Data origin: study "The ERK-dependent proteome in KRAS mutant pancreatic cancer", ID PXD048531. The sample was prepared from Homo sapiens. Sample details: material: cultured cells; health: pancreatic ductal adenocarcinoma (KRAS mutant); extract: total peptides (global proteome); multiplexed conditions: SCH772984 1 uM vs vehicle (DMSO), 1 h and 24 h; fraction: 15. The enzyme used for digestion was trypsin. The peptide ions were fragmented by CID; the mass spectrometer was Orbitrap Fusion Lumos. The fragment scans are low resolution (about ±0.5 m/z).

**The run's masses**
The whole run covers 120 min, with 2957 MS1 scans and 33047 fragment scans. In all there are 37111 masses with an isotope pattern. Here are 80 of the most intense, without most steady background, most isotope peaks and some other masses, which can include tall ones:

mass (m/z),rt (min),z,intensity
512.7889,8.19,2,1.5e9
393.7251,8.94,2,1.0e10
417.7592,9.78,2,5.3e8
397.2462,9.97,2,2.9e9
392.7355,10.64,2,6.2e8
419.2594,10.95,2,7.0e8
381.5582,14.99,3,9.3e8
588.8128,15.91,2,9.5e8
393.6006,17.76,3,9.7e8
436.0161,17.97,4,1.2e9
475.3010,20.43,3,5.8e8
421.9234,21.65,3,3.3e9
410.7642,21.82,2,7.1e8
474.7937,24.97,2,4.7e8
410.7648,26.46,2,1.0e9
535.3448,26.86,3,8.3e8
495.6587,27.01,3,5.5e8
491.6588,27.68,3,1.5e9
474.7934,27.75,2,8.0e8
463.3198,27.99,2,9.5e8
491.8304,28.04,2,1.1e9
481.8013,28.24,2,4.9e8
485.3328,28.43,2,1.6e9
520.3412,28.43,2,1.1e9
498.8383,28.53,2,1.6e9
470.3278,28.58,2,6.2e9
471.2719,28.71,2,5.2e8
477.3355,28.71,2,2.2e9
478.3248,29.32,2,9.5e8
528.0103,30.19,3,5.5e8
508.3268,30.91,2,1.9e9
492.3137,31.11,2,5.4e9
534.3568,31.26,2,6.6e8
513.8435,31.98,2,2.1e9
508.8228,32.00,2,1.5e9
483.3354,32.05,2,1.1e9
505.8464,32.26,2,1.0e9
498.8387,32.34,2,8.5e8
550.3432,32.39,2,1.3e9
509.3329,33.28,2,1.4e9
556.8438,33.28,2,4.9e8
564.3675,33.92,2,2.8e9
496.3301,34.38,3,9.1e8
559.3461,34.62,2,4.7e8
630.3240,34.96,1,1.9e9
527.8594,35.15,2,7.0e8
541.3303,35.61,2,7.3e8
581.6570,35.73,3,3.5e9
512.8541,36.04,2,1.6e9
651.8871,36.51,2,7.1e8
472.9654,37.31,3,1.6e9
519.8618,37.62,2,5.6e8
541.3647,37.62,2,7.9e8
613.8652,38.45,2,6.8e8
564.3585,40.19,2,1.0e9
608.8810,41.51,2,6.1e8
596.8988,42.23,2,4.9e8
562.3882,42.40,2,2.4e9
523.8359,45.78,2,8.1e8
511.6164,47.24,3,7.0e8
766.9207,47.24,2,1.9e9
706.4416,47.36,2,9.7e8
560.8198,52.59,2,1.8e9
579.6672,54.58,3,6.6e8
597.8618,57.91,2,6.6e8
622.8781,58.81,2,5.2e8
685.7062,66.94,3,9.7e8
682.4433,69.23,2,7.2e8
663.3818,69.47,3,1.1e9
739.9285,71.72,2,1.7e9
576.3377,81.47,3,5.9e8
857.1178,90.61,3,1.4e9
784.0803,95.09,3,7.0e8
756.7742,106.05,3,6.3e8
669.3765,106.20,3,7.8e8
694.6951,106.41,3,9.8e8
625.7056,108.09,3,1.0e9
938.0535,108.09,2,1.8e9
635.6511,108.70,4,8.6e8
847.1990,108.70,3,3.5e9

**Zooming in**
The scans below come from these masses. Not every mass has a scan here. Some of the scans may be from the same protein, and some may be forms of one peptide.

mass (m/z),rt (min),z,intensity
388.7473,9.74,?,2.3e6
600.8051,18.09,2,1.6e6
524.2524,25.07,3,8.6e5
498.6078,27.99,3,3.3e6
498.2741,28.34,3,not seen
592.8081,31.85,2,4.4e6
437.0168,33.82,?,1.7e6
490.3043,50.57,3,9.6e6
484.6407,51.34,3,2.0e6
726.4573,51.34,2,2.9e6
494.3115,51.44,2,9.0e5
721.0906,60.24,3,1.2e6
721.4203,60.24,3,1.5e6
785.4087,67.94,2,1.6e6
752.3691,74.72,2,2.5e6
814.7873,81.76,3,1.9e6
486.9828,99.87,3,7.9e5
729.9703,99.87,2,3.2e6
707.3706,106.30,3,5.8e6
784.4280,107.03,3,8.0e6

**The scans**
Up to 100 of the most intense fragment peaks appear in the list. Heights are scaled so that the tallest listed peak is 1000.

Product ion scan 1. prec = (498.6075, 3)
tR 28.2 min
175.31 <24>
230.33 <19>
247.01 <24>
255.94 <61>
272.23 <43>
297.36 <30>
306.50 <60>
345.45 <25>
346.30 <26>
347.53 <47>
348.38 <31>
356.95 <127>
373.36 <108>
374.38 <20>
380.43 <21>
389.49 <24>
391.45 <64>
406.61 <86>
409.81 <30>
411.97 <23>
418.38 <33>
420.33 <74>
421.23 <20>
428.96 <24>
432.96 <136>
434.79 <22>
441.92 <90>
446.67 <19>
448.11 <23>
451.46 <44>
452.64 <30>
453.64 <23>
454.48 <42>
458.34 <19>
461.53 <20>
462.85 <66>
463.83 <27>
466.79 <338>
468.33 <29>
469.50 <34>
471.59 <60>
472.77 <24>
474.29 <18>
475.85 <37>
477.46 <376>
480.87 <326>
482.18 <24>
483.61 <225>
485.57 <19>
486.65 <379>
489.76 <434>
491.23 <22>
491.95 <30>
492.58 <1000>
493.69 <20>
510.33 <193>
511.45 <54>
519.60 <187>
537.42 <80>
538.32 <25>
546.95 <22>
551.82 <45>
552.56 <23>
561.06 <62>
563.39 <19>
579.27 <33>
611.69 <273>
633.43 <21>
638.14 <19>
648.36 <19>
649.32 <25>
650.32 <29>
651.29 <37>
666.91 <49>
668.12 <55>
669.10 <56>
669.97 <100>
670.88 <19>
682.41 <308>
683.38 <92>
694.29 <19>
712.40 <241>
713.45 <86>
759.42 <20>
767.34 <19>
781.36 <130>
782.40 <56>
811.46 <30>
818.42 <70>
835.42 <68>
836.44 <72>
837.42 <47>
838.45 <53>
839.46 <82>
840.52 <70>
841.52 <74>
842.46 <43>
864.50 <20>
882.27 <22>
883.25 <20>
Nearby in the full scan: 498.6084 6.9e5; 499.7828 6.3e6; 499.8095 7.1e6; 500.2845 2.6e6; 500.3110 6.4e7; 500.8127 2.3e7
Match: (+304.21)-DVYVTTHTPR isolated at M+1 (prob. 0.99)
Source protein: E3 ubiquitin-protein ligase RNF4 (RNF4, P78317)
Fragment ions:
y1 +R	175.31
y2 +P	272.23
y3 +T	373.36
y4 +H	510.33
y6 +TT	712.40
y6²⁺	356.95
y7 +V	811.46
y7²⁺	406.61
y9²⁺ +VY	537.42
b1 +(+304.21)-D	420.33
b2 +V	519.60
b3 +Y	682.41
b4 +V	781.36
b5²⁺ +T	441.92
b8²⁺ +THT	611.69
b5-H2O²⁺	432.96
b6-H2O²⁺	483.61
y3 isotope	374.38
b1 isotope	421.23
y4 isotope	511.45
b3 isotope	683.38
y6 isotope	713.45
b4 isotope	782.40

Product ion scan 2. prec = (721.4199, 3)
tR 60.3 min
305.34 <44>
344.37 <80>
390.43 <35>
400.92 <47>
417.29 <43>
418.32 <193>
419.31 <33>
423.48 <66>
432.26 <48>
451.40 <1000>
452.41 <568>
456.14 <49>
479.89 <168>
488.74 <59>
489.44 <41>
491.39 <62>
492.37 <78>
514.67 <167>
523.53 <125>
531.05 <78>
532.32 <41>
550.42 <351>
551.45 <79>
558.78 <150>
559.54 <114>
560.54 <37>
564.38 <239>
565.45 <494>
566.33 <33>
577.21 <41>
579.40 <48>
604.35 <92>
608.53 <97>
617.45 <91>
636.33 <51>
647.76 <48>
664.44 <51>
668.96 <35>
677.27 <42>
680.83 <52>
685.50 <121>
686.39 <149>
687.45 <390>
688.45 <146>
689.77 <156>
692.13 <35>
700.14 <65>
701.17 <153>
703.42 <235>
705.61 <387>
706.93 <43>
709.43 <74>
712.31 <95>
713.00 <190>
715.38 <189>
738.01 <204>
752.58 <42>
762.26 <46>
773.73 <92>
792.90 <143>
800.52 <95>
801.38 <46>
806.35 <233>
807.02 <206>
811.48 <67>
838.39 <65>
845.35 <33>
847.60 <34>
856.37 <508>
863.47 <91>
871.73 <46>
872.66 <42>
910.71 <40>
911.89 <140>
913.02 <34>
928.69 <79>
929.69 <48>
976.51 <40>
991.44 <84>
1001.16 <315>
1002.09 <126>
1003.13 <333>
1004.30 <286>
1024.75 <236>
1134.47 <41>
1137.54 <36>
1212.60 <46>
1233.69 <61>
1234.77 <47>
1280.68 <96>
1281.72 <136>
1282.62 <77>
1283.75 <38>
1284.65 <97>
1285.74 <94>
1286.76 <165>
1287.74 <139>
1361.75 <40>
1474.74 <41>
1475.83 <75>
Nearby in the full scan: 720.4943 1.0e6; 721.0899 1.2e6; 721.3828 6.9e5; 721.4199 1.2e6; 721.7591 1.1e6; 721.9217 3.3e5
Match: (+304.21)-NSAGQTLSAVQLHVK(+304.21) isolated at M+1 (prob. 0.65); (+304.21)-NSAGQTLSAVQ(+0.98)LHVK(+304.21) (prob. 0.25)
Deamidation and a 13C precursor both add about 1 Da.
Source protein: Obscurin-like protein 1 (OBSL1, O75147)
Fragment ions (best match):
y1 +K(+304.21)	451.40
y2 +V	550.42
y3 +H	687.45
y4 +L	800.52
y5 +Q	928.69
y6²⁺ +V	514.67
y12²⁺	792.90
b3 +(+304.21)-NSA	577.21
b6 +GQT	863.47
b7 +L	976.51
b10 +SAV	1233.69
b11 +Q	1361.75
b12 +L	1474.74
b12²⁺	738.01
b13²⁺ +H	806.35
b14²⁺ +V	856.37
b7-H2O²⁺	479.89
b9-H2O²⁺	558.78
b10-H2O²⁺	608.53
b10²⁺ or b4-NH3	617.45
prec-H2O³⁺	715.38
y2 isotope	551.45
y3 isotope	688.45
y4 isotope	801.38
y5 isotope	929.69
b10 isotope	1234.77

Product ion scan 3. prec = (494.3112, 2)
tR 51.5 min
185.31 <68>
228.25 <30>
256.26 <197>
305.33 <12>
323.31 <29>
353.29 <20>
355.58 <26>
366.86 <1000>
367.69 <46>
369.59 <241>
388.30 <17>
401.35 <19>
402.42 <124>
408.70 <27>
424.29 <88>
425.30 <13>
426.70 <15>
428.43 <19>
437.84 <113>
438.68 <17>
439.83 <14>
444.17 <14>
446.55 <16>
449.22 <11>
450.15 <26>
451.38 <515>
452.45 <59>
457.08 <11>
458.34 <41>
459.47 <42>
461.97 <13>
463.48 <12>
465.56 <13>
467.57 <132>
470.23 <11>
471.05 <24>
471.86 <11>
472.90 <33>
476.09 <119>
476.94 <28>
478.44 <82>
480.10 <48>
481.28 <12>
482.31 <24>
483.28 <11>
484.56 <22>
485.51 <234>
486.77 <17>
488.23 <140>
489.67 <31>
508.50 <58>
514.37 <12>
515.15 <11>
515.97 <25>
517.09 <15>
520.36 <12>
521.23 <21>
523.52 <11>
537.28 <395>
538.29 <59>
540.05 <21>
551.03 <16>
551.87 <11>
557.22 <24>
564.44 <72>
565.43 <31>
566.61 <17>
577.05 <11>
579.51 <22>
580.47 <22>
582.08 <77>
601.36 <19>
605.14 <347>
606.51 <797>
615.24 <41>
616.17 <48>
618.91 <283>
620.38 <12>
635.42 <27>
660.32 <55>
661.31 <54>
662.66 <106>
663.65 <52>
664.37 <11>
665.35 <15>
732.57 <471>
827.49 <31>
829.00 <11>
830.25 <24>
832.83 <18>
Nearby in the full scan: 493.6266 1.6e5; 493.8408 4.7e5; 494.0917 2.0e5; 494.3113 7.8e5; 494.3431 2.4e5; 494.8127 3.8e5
Match: (+42.01)-AAAPALK(+304.21) (prob. 0.98)
Source protein: Alpha-mannosidase 2C1 (MAN2C1, Q9NTJ4)
Fragment ions:
y1 +K(+304.21)	451.38
y2 +L	564.44
y3 +A	635.42
y4 +P	732.57
y4²⁺	366.86
y5²⁺ +A	402.42
y6²⁺ +A	437.84
b3 +(+42.01)-AAA	256.26
b5 +PA	424.29
b6 +L	537.28
a3	228.25
prec-H2O²⁺	485.51
b5 isotope	425.30
y1 isotope	452.45
b6 isotope	538.29
y2 isotope	565.43

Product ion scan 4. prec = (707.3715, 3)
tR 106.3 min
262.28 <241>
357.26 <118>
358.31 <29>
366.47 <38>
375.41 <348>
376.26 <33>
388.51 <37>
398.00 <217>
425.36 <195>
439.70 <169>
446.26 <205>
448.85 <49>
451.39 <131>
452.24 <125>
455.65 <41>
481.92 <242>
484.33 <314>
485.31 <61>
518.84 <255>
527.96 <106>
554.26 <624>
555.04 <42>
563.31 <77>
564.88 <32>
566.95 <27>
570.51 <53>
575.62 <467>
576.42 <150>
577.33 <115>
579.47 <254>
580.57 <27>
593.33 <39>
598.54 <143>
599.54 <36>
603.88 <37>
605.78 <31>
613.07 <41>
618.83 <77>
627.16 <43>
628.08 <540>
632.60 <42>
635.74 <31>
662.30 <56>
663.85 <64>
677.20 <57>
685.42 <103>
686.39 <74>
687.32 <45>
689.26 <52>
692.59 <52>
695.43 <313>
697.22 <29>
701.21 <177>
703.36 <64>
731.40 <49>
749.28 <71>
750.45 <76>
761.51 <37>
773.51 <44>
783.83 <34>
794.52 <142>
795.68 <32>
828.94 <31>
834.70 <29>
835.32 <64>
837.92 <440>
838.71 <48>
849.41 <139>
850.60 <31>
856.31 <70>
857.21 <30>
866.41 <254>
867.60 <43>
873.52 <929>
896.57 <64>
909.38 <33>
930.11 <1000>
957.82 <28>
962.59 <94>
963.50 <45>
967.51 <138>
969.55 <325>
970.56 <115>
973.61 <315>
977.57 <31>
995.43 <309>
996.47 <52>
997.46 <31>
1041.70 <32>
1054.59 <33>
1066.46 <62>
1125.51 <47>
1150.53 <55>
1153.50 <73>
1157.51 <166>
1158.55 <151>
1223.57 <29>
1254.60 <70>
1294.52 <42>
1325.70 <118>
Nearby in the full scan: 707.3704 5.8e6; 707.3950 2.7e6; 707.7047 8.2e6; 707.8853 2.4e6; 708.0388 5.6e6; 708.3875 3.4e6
Match: (+304.21)-FPLSFASAEYQEALSR (prob. 0.99)
Source protein: N-acetylgalactosamine-6-sulfatase (GALNS, P34059)
Fragment ions:
y2 +SR	262.28
y3 +L	375.41
y4 +A	446.26
y5 +E	575.62
y6 +Q	703.36
y7 +Y	866.41
y8 +E	995.43
y9 +A	1066.46
y10 +S	1153.50
y11²⁺ +A	613.07
b5	896.57
b6 +A	967.51
b6²⁺	484.33
b7 +S	1054.59
b7²⁺	527.96
b9 +AE	1254.60
b9²⁺	628.08
b12²⁺ +YQE	837.92
b13²⁺ +A	873.52
b14²⁺ +L	930.11
b15²⁺ +S	973.61
y3-H2O	357.26
y6-H2O	685.42
y7-NH3	849.41
b8-H2O²⁺	554.26
y3 isotope	376.26
y7-NH3 isotope	850.60
y7 isotope	867.60
y8 isotope	996.47

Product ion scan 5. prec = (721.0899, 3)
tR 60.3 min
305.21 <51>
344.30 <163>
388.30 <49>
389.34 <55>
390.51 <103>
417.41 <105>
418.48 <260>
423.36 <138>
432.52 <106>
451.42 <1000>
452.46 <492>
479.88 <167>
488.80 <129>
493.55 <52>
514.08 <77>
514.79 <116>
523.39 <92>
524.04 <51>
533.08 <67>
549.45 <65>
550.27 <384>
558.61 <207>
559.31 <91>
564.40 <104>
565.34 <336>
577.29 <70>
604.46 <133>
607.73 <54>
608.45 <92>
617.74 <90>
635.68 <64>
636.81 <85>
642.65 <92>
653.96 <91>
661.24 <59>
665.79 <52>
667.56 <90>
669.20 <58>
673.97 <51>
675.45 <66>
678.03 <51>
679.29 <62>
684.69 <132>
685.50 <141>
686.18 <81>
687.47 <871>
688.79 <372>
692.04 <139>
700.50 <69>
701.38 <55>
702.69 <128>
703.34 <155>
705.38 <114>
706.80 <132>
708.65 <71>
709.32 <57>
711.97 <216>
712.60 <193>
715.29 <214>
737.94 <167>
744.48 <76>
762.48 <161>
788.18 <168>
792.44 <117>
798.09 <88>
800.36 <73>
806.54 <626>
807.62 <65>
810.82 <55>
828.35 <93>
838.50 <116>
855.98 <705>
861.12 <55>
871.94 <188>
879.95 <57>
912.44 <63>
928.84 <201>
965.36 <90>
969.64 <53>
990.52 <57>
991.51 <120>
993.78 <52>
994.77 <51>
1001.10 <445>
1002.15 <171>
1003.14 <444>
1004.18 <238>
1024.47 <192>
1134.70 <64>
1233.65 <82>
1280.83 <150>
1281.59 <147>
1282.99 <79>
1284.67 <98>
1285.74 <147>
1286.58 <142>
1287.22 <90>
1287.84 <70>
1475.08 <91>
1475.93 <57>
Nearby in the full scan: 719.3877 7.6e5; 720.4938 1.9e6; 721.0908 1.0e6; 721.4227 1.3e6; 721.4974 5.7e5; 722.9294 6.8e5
Match: (+304.21)-NSAGQTLSAVQLHVK(+304.21) (prob. 0.99)
Source protein: Obscurin-like protein 1 (OBSL1, O75147)
Fragment ions:
y1 +K(+304.21)	451.42
y3 +HV	687.47
y3²⁺	344.30
y10²⁺	700.50
y14²⁺	871.94
b3 +(+304.21)-NSA	577.29
b5 +GQ	762.48
b7²⁺ +TL	488.80
b9 +SA	1134.70
b10 +V	1233.65
b10²⁺	617.74
b12²⁺ +QL	737.94
b13²⁺ +H	806.54
b14²⁺ +V	855.98
y9-H2O	1280.83
b5-H2O	744.48
b7-H2O²⁺	479.88
b10-H2O²⁺	608.45
a3	549.45
y7²⁺ or y2	550.27
prec-H2O³⁺	715.29

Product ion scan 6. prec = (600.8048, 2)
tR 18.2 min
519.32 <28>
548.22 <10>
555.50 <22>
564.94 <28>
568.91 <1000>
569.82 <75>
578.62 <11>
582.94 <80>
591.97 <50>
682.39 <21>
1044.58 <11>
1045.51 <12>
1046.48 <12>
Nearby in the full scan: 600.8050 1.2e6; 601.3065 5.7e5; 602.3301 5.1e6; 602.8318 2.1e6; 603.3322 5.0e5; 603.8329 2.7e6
Match: (+304.21)-M(+15.99)TEAC(+57.02)IR (prob. 0.60)
Source protein: Nuclear factor NF-kappa-B p105 subunit (NFKB1, P19838), if the peptide is right
Fragment ions:
y4	519.32
b3 +(+304.21)-M(+15.99)TE	682.39
prec-H2O²⁺	591.97

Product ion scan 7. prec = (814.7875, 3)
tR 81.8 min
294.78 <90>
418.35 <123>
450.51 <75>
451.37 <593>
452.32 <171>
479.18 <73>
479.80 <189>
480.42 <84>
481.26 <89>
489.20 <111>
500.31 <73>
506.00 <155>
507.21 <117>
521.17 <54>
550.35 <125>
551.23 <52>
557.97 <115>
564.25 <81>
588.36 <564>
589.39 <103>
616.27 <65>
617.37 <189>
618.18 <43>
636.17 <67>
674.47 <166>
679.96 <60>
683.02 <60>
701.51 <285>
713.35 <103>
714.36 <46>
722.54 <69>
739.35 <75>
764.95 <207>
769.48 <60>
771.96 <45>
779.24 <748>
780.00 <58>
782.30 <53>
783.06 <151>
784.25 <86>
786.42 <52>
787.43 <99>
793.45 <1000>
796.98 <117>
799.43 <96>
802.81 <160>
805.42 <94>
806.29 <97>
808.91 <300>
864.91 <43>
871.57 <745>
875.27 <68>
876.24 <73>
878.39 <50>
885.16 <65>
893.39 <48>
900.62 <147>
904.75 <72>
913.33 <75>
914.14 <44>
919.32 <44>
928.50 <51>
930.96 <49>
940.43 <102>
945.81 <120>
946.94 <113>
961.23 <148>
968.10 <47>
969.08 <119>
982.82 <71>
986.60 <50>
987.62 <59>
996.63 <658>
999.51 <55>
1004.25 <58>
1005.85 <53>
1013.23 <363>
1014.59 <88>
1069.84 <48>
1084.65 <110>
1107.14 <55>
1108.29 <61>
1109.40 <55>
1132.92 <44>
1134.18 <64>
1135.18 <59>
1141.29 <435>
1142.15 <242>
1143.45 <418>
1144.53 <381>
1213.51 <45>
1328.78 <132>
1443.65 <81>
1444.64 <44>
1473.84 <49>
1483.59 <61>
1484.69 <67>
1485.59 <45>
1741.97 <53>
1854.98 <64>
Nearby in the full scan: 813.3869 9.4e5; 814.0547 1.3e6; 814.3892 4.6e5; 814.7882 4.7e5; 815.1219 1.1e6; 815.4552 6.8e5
Match: (+304.21)-LAQGPELAEDDANLLHK(+304.21) (prob. 0.99)
Source protein: Actin-binding protein WASF1 (WASF1, Q92558)
Fragment ions:
y1 +K(+304.21)	451.37
y2 +H	588.36
y2²⁺	294.78
y3 +L	701.51
y6 +ANL	999.51
y6²⁺	500.31
y9²⁺ +EDD	679.96
y11²⁺ +LA	771.96
y13²⁺ +PE	885.16
y16²⁺ +AQG	1013.23
b1 +(+304.21)-L	418.35
b2 +A	489.20
b3 +Q	617.37
b4 +G	674.47
b6 +PE	900.62
b8 +LA	1084.65
b10 +ED	1328.78
b11 +D	1443.65
b11²⁺	722.54
b14 +ANL	1741.97
b14²⁺	871.57
b15 +L	1854.98
b16²⁺ +H	996.63
b11-H2O²⁺	713.35
b13-H2O²⁺	806.29
b16-H2O²⁺	987.62
y7²⁺ or y12³⁺	557.97
prec-H2O³⁺	808.91
y1 isotope	452.32
b3 isotope	618.18
b11 isotope	1444.64

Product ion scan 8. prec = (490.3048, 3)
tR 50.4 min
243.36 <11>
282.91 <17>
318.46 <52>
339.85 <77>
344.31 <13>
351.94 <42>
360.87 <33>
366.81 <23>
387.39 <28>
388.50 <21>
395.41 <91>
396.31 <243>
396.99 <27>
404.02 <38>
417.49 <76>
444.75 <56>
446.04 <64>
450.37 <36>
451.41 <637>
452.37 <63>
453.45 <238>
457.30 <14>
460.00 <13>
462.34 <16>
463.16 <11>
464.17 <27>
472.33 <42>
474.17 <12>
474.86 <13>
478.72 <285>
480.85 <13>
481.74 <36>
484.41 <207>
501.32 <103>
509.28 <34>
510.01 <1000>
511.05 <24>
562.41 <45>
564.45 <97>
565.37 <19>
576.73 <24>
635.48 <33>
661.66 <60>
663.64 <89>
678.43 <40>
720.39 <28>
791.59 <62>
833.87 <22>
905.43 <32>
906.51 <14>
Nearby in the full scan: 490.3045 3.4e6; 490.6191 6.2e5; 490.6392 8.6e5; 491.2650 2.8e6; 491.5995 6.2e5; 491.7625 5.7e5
Match: (+304.21)-EFPINLK(+304.21) (prob. 0.65); (+304.21)-STGQINLK(+304.21) (prob. 0.15); (+304.21)-EFPLNLK(+304.21) (prob. 0.10)
Source protein: N-acetylgalactosamine-6-sulfatase (GALNS, P34059) (or a close relative), if the peptide is right
Fragment ions (best match):
y1 +K(+304.21)	451.41
y2 +L	564.45
b5	905.43
b5²⁺	453.45
b6²⁺ +L	510.01
y4²⁺ or b4²⁺	396.31
prec-H2O³⁺	484.41
y1 isotope	452.37
y2 isotope	565.37
b5 isotope	906.51

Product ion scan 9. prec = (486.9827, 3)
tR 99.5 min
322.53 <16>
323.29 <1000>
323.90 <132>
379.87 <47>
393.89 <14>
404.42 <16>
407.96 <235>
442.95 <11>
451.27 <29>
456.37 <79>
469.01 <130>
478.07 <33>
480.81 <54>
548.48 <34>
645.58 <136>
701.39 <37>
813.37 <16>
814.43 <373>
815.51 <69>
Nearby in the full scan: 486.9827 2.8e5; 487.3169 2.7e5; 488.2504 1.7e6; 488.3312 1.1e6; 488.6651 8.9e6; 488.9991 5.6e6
Match: (+304.21)-WPLLPPK(+304.21) (prob. 0.99)
Source protein: ATP-dependent RNA helicase SUPV3L1, mitochondrial (SUPV3L1, Q8IYB8)
Fragment ions:
y1 +K(+304.21)	451.27
y2 +P	548.48
y3 +P	645.58
y3²⁺	323.29
y4²⁺ +L	379.87
b3 +(+304.21)-WPL	701.39
b4 +L	814.43
b4²⁺	407.96
b5²⁺ +P	456.37
b4 isotope	815.51

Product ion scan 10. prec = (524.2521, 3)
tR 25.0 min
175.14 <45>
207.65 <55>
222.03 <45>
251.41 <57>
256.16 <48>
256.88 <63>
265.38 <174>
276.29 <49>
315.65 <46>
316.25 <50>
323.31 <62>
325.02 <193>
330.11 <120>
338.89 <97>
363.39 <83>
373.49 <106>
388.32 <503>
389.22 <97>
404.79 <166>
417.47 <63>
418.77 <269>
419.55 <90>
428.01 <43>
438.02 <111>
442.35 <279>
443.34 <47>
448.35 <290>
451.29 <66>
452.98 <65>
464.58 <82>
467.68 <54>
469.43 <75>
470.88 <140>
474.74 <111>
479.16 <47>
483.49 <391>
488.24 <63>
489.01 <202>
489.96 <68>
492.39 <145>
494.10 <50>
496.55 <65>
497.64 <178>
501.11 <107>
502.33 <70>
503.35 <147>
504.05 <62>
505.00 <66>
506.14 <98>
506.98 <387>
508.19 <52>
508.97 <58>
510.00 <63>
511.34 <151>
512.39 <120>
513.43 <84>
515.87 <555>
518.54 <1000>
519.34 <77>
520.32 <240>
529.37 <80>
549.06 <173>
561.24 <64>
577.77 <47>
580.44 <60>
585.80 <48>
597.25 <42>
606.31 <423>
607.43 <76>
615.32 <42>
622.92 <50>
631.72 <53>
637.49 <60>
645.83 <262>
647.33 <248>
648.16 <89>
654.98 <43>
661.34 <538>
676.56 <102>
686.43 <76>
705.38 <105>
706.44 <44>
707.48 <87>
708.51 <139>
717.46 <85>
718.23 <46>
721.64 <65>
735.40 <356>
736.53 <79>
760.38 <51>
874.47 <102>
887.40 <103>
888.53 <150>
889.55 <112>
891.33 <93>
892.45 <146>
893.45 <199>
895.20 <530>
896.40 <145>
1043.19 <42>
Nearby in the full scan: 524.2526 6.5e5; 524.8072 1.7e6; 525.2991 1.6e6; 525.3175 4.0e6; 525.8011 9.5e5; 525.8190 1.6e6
Match: (+304.21)-HSFC(+57.02)EGC(+57.02)ITR (prob. 0.99)
Source protein: Probable E3 ubiquitin-protein ligase DTX3 (DTX3, Q8N9I9)
Fragment ions:
y1 +R	175.14
y2 +T	276.29
y5 +GC(+57.02)I	606.31
y6 +E	735.40
y7 +C(+57.02)	895.20
y7²⁺	448.35
b1 +(+304.21)-H	442.35
b2 +S	529.37
b2²⁺	265.38
b3 +F	676.56
b3²⁺	338.89
b4²⁺ +C(+57.02)	418.77
b5²⁺ +E	483.49
b2-H2O	511.34
prec-H2O³⁺	518.54
b1 isotope	443.34
y5 isotope	607.43
y6 isotope	736.53

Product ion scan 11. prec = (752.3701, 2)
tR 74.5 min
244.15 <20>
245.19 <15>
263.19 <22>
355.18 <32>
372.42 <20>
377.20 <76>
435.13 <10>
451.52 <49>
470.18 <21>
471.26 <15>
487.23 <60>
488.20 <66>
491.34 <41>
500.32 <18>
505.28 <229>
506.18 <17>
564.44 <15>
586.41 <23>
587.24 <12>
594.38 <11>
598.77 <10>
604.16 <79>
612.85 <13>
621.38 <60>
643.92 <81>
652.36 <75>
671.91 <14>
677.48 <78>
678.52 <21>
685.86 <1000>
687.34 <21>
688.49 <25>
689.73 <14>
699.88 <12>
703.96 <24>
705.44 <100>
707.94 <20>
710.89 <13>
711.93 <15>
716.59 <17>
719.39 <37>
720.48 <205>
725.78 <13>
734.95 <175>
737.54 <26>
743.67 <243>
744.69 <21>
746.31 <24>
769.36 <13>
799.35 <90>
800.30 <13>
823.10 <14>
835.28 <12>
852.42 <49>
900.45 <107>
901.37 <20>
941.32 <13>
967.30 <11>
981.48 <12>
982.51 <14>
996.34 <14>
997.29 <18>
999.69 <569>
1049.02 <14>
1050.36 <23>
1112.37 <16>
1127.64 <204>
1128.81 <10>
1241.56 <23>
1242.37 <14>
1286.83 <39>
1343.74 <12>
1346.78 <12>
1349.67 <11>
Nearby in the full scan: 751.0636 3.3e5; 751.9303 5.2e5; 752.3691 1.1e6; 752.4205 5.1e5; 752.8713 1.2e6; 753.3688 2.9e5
Match: (+304.21)-SIM(+15.99)FTVQNED (prob. 0.99)
Source protein: Interleukin-18 (IL18, Q14116)
Fragment ions:
y2 +ED	263.19
y3 +N	377.20
y5 +VQ	604.16
y6 +T	705.44
y7 +F	852.42
b3 +(+304.21)-SIM(+15.99)	652.36
b4 +F	799.35
b5 +T	900.45
b7 +VQ	1127.64
b8 +N	1241.56
y4-NH3	488.20
y5-H2O	586.41
y6-H2O	687.34
y4 or b2	505.28
b6 or y8	999.69
prec-H2O²⁺	743.67
b4 isotope	800.30
b5 isotope	901.37
b7 isotope	1128.81
b8 isotope	1242.37

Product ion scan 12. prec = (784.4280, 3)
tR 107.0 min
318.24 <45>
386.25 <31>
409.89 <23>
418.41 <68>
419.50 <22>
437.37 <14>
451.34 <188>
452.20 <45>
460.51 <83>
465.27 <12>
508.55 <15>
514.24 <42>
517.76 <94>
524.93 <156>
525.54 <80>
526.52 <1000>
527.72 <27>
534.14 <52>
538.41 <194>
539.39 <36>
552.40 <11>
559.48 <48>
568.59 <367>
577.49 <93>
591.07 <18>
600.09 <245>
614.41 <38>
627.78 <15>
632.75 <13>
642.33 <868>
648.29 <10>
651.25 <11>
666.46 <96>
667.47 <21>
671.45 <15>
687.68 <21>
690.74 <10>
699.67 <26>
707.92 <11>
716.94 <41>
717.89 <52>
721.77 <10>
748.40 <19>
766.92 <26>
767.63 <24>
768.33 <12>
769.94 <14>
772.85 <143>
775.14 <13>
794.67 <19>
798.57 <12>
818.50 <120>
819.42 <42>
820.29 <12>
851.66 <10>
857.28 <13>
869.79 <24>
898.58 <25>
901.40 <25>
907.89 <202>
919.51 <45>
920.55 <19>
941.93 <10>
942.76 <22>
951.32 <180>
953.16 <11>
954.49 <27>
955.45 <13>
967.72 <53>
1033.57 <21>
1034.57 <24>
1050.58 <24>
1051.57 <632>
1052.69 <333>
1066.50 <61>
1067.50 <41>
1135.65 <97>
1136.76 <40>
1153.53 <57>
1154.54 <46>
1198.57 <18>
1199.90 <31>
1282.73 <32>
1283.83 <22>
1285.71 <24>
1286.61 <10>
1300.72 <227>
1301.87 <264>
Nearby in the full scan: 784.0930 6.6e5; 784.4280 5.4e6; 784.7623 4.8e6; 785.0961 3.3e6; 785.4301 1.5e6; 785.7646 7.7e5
Match: (+304.21)-LPVGFTFSFPC(+57.02)QQSK(+304.21) (prob. 0.99)
Source protein: Hexokinase-1 (HK1, P19367)
Fragment ions:
y1 +K(+304.21)	451.34
y2 +S	538.41
y3 +Q	666.46
y5 +C(+57.02)Q	954.49
y6 +P	1051.57
y6²⁺	526.52
y7²⁺ +F	600.09
y8 +S	1285.71
y9²⁺ +F	716.94
y10²⁺ +T	767.63
y14²⁺	967.72
b1 +(+304.21)-L	418.41
b3 +PV	614.41
b5 +GF	818.50
b6²⁺ +T	460.51
b7 +F	1066.50
b8 +S	1153.53
b8²⁺	577.49
b9 +F	1300.72
b13²⁺	907.89
b14²⁺ +S	951.32
y6-H2O	1033.57
y6-NH3	1034.57
b7-H2O²⁺	524.93
b8-H2O	1135.65
b8-H2O²⁺	568.59
b9-H2O	1282.73
b9-H2O²⁺	642.33
b13-H2O²⁺	898.58
b1 isotope	419.50
y1 isotope	452.20
y2 isotope	539.39
y3 isotope	667.47
b5 isotope	819.42
y5 isotope	955.45
y6 isotope	1052.69
b7 isotope	1067.50
b8-H2O isotope	1136.76
b8 isotope	1154.54
b9-H2O isotope	1283.83
y8 isotope	1286.61

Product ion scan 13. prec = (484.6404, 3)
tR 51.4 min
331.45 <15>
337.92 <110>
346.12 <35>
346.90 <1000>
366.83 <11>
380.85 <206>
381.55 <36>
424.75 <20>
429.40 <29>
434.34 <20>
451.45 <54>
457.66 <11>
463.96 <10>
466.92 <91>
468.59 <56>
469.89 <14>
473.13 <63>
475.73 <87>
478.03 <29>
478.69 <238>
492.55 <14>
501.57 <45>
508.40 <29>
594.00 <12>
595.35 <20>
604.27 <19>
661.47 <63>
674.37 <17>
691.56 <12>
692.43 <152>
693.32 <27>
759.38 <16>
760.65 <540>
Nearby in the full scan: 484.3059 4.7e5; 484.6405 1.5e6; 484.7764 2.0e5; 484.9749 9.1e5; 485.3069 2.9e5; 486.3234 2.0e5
Match: (+304.21)-TVVGVPSGK(+304.21) (prob. 0.99)
Source protein: Zinc finger C2HC domain-containing protein 1A (ZC2HC1A, Q96GY0)
Fragment ions:
y1 +K(+304.21)	451.45
y2 +G	508.40
y3 +S	595.35
y4 +P	692.43
y4²⁺	346.90
y6²⁺ +GV	424.75
b4	661.47
b5 +V	760.65
b5²⁺	380.85
b6²⁺ +P	429.40
b7²⁺ +S	473.13
b8²⁺ +G	501.57
y1-NH3	434.34
y4-H2O²⁺	337.92
prec-H2O³⁺	478.69
y4 isotope	693.32

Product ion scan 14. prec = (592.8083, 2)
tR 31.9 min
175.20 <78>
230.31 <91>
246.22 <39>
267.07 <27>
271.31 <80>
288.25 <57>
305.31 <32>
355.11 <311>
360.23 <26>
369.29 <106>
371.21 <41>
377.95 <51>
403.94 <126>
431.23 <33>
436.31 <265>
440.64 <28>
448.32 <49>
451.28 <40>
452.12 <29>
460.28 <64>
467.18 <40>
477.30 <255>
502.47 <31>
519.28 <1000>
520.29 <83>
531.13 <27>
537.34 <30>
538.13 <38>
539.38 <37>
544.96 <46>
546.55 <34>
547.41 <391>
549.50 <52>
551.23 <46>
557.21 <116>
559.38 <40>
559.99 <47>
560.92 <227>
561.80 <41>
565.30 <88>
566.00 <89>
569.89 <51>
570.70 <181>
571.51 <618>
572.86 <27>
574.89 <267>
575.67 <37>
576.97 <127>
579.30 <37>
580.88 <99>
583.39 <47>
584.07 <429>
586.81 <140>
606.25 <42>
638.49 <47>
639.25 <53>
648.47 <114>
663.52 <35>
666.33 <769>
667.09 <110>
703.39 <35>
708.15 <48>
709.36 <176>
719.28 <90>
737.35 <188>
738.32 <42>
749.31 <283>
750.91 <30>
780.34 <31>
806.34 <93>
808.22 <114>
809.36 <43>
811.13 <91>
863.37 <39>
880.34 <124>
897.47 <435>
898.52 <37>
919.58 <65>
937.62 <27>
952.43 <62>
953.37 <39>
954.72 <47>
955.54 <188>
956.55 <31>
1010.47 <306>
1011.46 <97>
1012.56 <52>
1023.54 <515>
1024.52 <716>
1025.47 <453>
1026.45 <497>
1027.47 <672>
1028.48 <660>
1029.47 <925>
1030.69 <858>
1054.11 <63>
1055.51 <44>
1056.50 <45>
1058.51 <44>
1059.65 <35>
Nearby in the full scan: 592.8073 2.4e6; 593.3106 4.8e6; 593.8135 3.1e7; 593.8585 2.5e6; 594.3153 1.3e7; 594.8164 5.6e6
Match: (+304.21)-MTEAC(+57.02)IR (prob. 0.99)
Source protein: Nuclear factor NF-kappa-B p105 subunit (NFKB1, P19838)
Fragment ions:
y1 +R	175.20
y2 +I	288.25
y3 +C(+57.02)	448.32
y4 +A	519.28
y6 +TE	749.31
b1 +(+304.21)-M	436.31
b2 +T	537.34
b3 +E	666.33
b4 +A	737.35
b5 +C(+57.02)	897.47
b6 +I	1010.47
y3-NH3	431.23
b4-H2O	719.28
a4	709.36
b3-H2O or y5	648.47
prec-H2O²⁺	584.07
y4 isotope	520.29
b4 isotope	738.32
b5 isotope	898.52
b6 isotope	1011.46

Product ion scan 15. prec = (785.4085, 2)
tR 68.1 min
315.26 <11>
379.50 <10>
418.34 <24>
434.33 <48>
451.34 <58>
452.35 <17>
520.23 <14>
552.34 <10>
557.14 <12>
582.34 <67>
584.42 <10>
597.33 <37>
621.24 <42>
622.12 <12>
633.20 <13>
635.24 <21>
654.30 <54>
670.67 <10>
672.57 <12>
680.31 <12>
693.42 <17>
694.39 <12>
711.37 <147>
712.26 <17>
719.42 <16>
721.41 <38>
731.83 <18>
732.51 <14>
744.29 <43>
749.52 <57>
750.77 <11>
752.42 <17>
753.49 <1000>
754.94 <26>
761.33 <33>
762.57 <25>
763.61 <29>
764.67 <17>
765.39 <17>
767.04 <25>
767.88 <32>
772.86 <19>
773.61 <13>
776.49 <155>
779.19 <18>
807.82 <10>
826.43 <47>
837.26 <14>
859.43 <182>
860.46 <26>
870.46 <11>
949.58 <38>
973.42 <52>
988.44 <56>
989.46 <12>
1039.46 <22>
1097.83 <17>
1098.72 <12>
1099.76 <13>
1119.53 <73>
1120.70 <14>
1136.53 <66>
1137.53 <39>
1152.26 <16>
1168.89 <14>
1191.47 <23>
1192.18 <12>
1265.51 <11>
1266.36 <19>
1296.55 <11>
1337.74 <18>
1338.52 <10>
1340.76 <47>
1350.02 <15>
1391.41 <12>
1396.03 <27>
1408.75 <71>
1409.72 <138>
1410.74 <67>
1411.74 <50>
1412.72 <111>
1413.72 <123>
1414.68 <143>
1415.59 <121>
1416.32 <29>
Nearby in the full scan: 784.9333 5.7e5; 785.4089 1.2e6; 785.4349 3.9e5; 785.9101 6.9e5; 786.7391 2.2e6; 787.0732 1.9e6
Match: (+304.21)-EYFDEMK(+304.21) (prob. 0.99)
Source protein: Sorting nexin-7 (SNX7, Q9UNH6)
Fragment ions:
y1 +K(+304.21)	451.34
y2 +M	582.34
y3 +E	711.37
y4 +D	826.43
y5 +F	973.42
y6 +Y	1136.53
b2 +(+304.21)-EY	597.33
b3 +F	744.29
b4 +D	859.43
b5 +E	988.44
prec-H2O²⁺	776.49
y1 isotope	452.35
y3 isotope	712.26
b4 isotope	860.46
b5 isotope	989.46
y6 isotope	1137.53

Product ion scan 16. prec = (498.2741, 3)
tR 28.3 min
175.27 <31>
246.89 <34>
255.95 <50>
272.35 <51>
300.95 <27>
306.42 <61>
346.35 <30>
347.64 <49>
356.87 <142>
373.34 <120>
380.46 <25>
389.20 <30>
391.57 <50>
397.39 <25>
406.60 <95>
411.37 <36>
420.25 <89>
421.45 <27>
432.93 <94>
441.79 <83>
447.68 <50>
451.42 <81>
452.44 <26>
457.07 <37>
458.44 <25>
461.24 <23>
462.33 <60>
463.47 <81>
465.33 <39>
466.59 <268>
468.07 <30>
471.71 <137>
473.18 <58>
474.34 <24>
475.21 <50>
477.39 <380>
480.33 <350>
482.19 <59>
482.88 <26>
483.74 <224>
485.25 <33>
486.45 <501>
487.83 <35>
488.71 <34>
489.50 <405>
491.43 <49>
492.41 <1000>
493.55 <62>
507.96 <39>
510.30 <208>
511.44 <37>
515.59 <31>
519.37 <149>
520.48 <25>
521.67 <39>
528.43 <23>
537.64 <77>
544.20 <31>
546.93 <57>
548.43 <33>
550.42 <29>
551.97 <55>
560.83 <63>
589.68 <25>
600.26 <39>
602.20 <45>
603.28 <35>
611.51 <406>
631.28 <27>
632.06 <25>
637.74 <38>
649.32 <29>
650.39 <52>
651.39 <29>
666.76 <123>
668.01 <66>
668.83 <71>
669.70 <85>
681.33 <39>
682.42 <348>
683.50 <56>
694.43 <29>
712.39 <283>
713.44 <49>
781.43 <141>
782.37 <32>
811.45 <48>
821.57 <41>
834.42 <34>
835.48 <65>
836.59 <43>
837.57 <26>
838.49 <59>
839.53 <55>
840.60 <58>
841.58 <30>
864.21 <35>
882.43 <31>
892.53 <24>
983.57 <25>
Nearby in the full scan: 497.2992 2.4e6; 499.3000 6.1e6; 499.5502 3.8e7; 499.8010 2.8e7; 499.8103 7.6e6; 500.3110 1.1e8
Match: (+304.21)-DVYVTTHTPR (prob. 0.99)
Source protein: E3 ubiquitin-protein ligase RNF4 (RNF4, P78317)
Fragment ions:
y3 +TPR	373.34
y4 +H	510.30
y6 +TT	712.39
y6²⁺	356.87
y7 +V	811.45
y7²⁺	406.60
y8²⁺ +Y	487.83
b1 +(+304.21)-D	420.25
b2 +V	519.37
b3 +Y	682.42
b4 +V	781.43
b5 +T	882.43
b5²⁺	441.79
b6 +T	983.57
b8²⁺ +HT	611.51
b5-H2O²⁺	432.93
b1 isotope	421.45
y4 isotope	511.44
b2 isotope	520.48
b3 isotope	683.50
y6 isotope	713.44
b4 isotope	782.37

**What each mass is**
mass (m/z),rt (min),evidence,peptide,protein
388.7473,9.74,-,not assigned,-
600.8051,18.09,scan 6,(+304.21)-M(+15.99)TEAC(+57.02)IR (uncertain),"NFKB1, if the peptide is right"
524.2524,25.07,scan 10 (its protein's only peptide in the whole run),(+304.21)-HSFC(+57.02)EGC(+57.02)ITR,DTX3 (rests on one peptide)
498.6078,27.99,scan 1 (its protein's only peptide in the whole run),(+304.21)-DVYVTTHTPR isolated at M+1,RNF4 (rests on one peptide)
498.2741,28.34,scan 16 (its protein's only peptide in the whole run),(+304.21)-DVYVTTHTPR,RNF4 (rests on one peptide)
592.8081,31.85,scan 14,(+304.21)-MTEAC(+57.02)IR,NFKB1
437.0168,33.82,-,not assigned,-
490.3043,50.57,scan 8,(+304.21)-EFPINLK(+304.21) (uncertain),"GALNS (or a close relative), if the peptide is right"
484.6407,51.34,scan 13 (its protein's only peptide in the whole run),(+304.21)-TVVGVPSGK(+304.21),ZC2HC1A (rests on one peptide)
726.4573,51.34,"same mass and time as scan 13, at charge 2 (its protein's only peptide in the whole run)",(+304.21)-TVVGVPSGK(+304.21),ZC2HC1A (rests on one peptide)
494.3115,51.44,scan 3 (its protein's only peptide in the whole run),(+42.01)-AAAPALK(+304.21),MAN2C1 (rests on one peptide)
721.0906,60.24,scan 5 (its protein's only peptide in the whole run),(+304.21)-NSAGQTLSAVQLHVK(+304.21),OBSL1 (rests on one peptide)
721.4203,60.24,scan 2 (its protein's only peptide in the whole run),(+304.21)-NSAGQTLSAVQLHVK(+304.21) isolated at M+1 (uncertain),OBSL1 (rests on one peptide)
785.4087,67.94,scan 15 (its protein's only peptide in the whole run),(+304.21)-EYFDEMK(+304.21),SNX7 (rests on one peptide)
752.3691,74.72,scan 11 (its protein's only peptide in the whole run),(+304.21)-SIM(+15.99)FTVQNED,IL18 (rests on one peptide)
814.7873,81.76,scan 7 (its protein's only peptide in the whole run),(+304.21)-LAQGPELAEDDANLLHK(+304.21),WASF1 (rests on one peptide)
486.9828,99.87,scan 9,(+304.21)-WPLLPPK(+304.21),SUPV3L1
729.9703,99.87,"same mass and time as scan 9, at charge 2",(+304.21)-WPLLPPK(+304.21),SUPV3L1
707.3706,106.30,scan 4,(+304.21)-FPLSFASAEYQEALSR,GALNS
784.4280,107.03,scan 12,(+304.21)-LPVGFTFSFPC(+57.02)QQSK(+304.21),HK1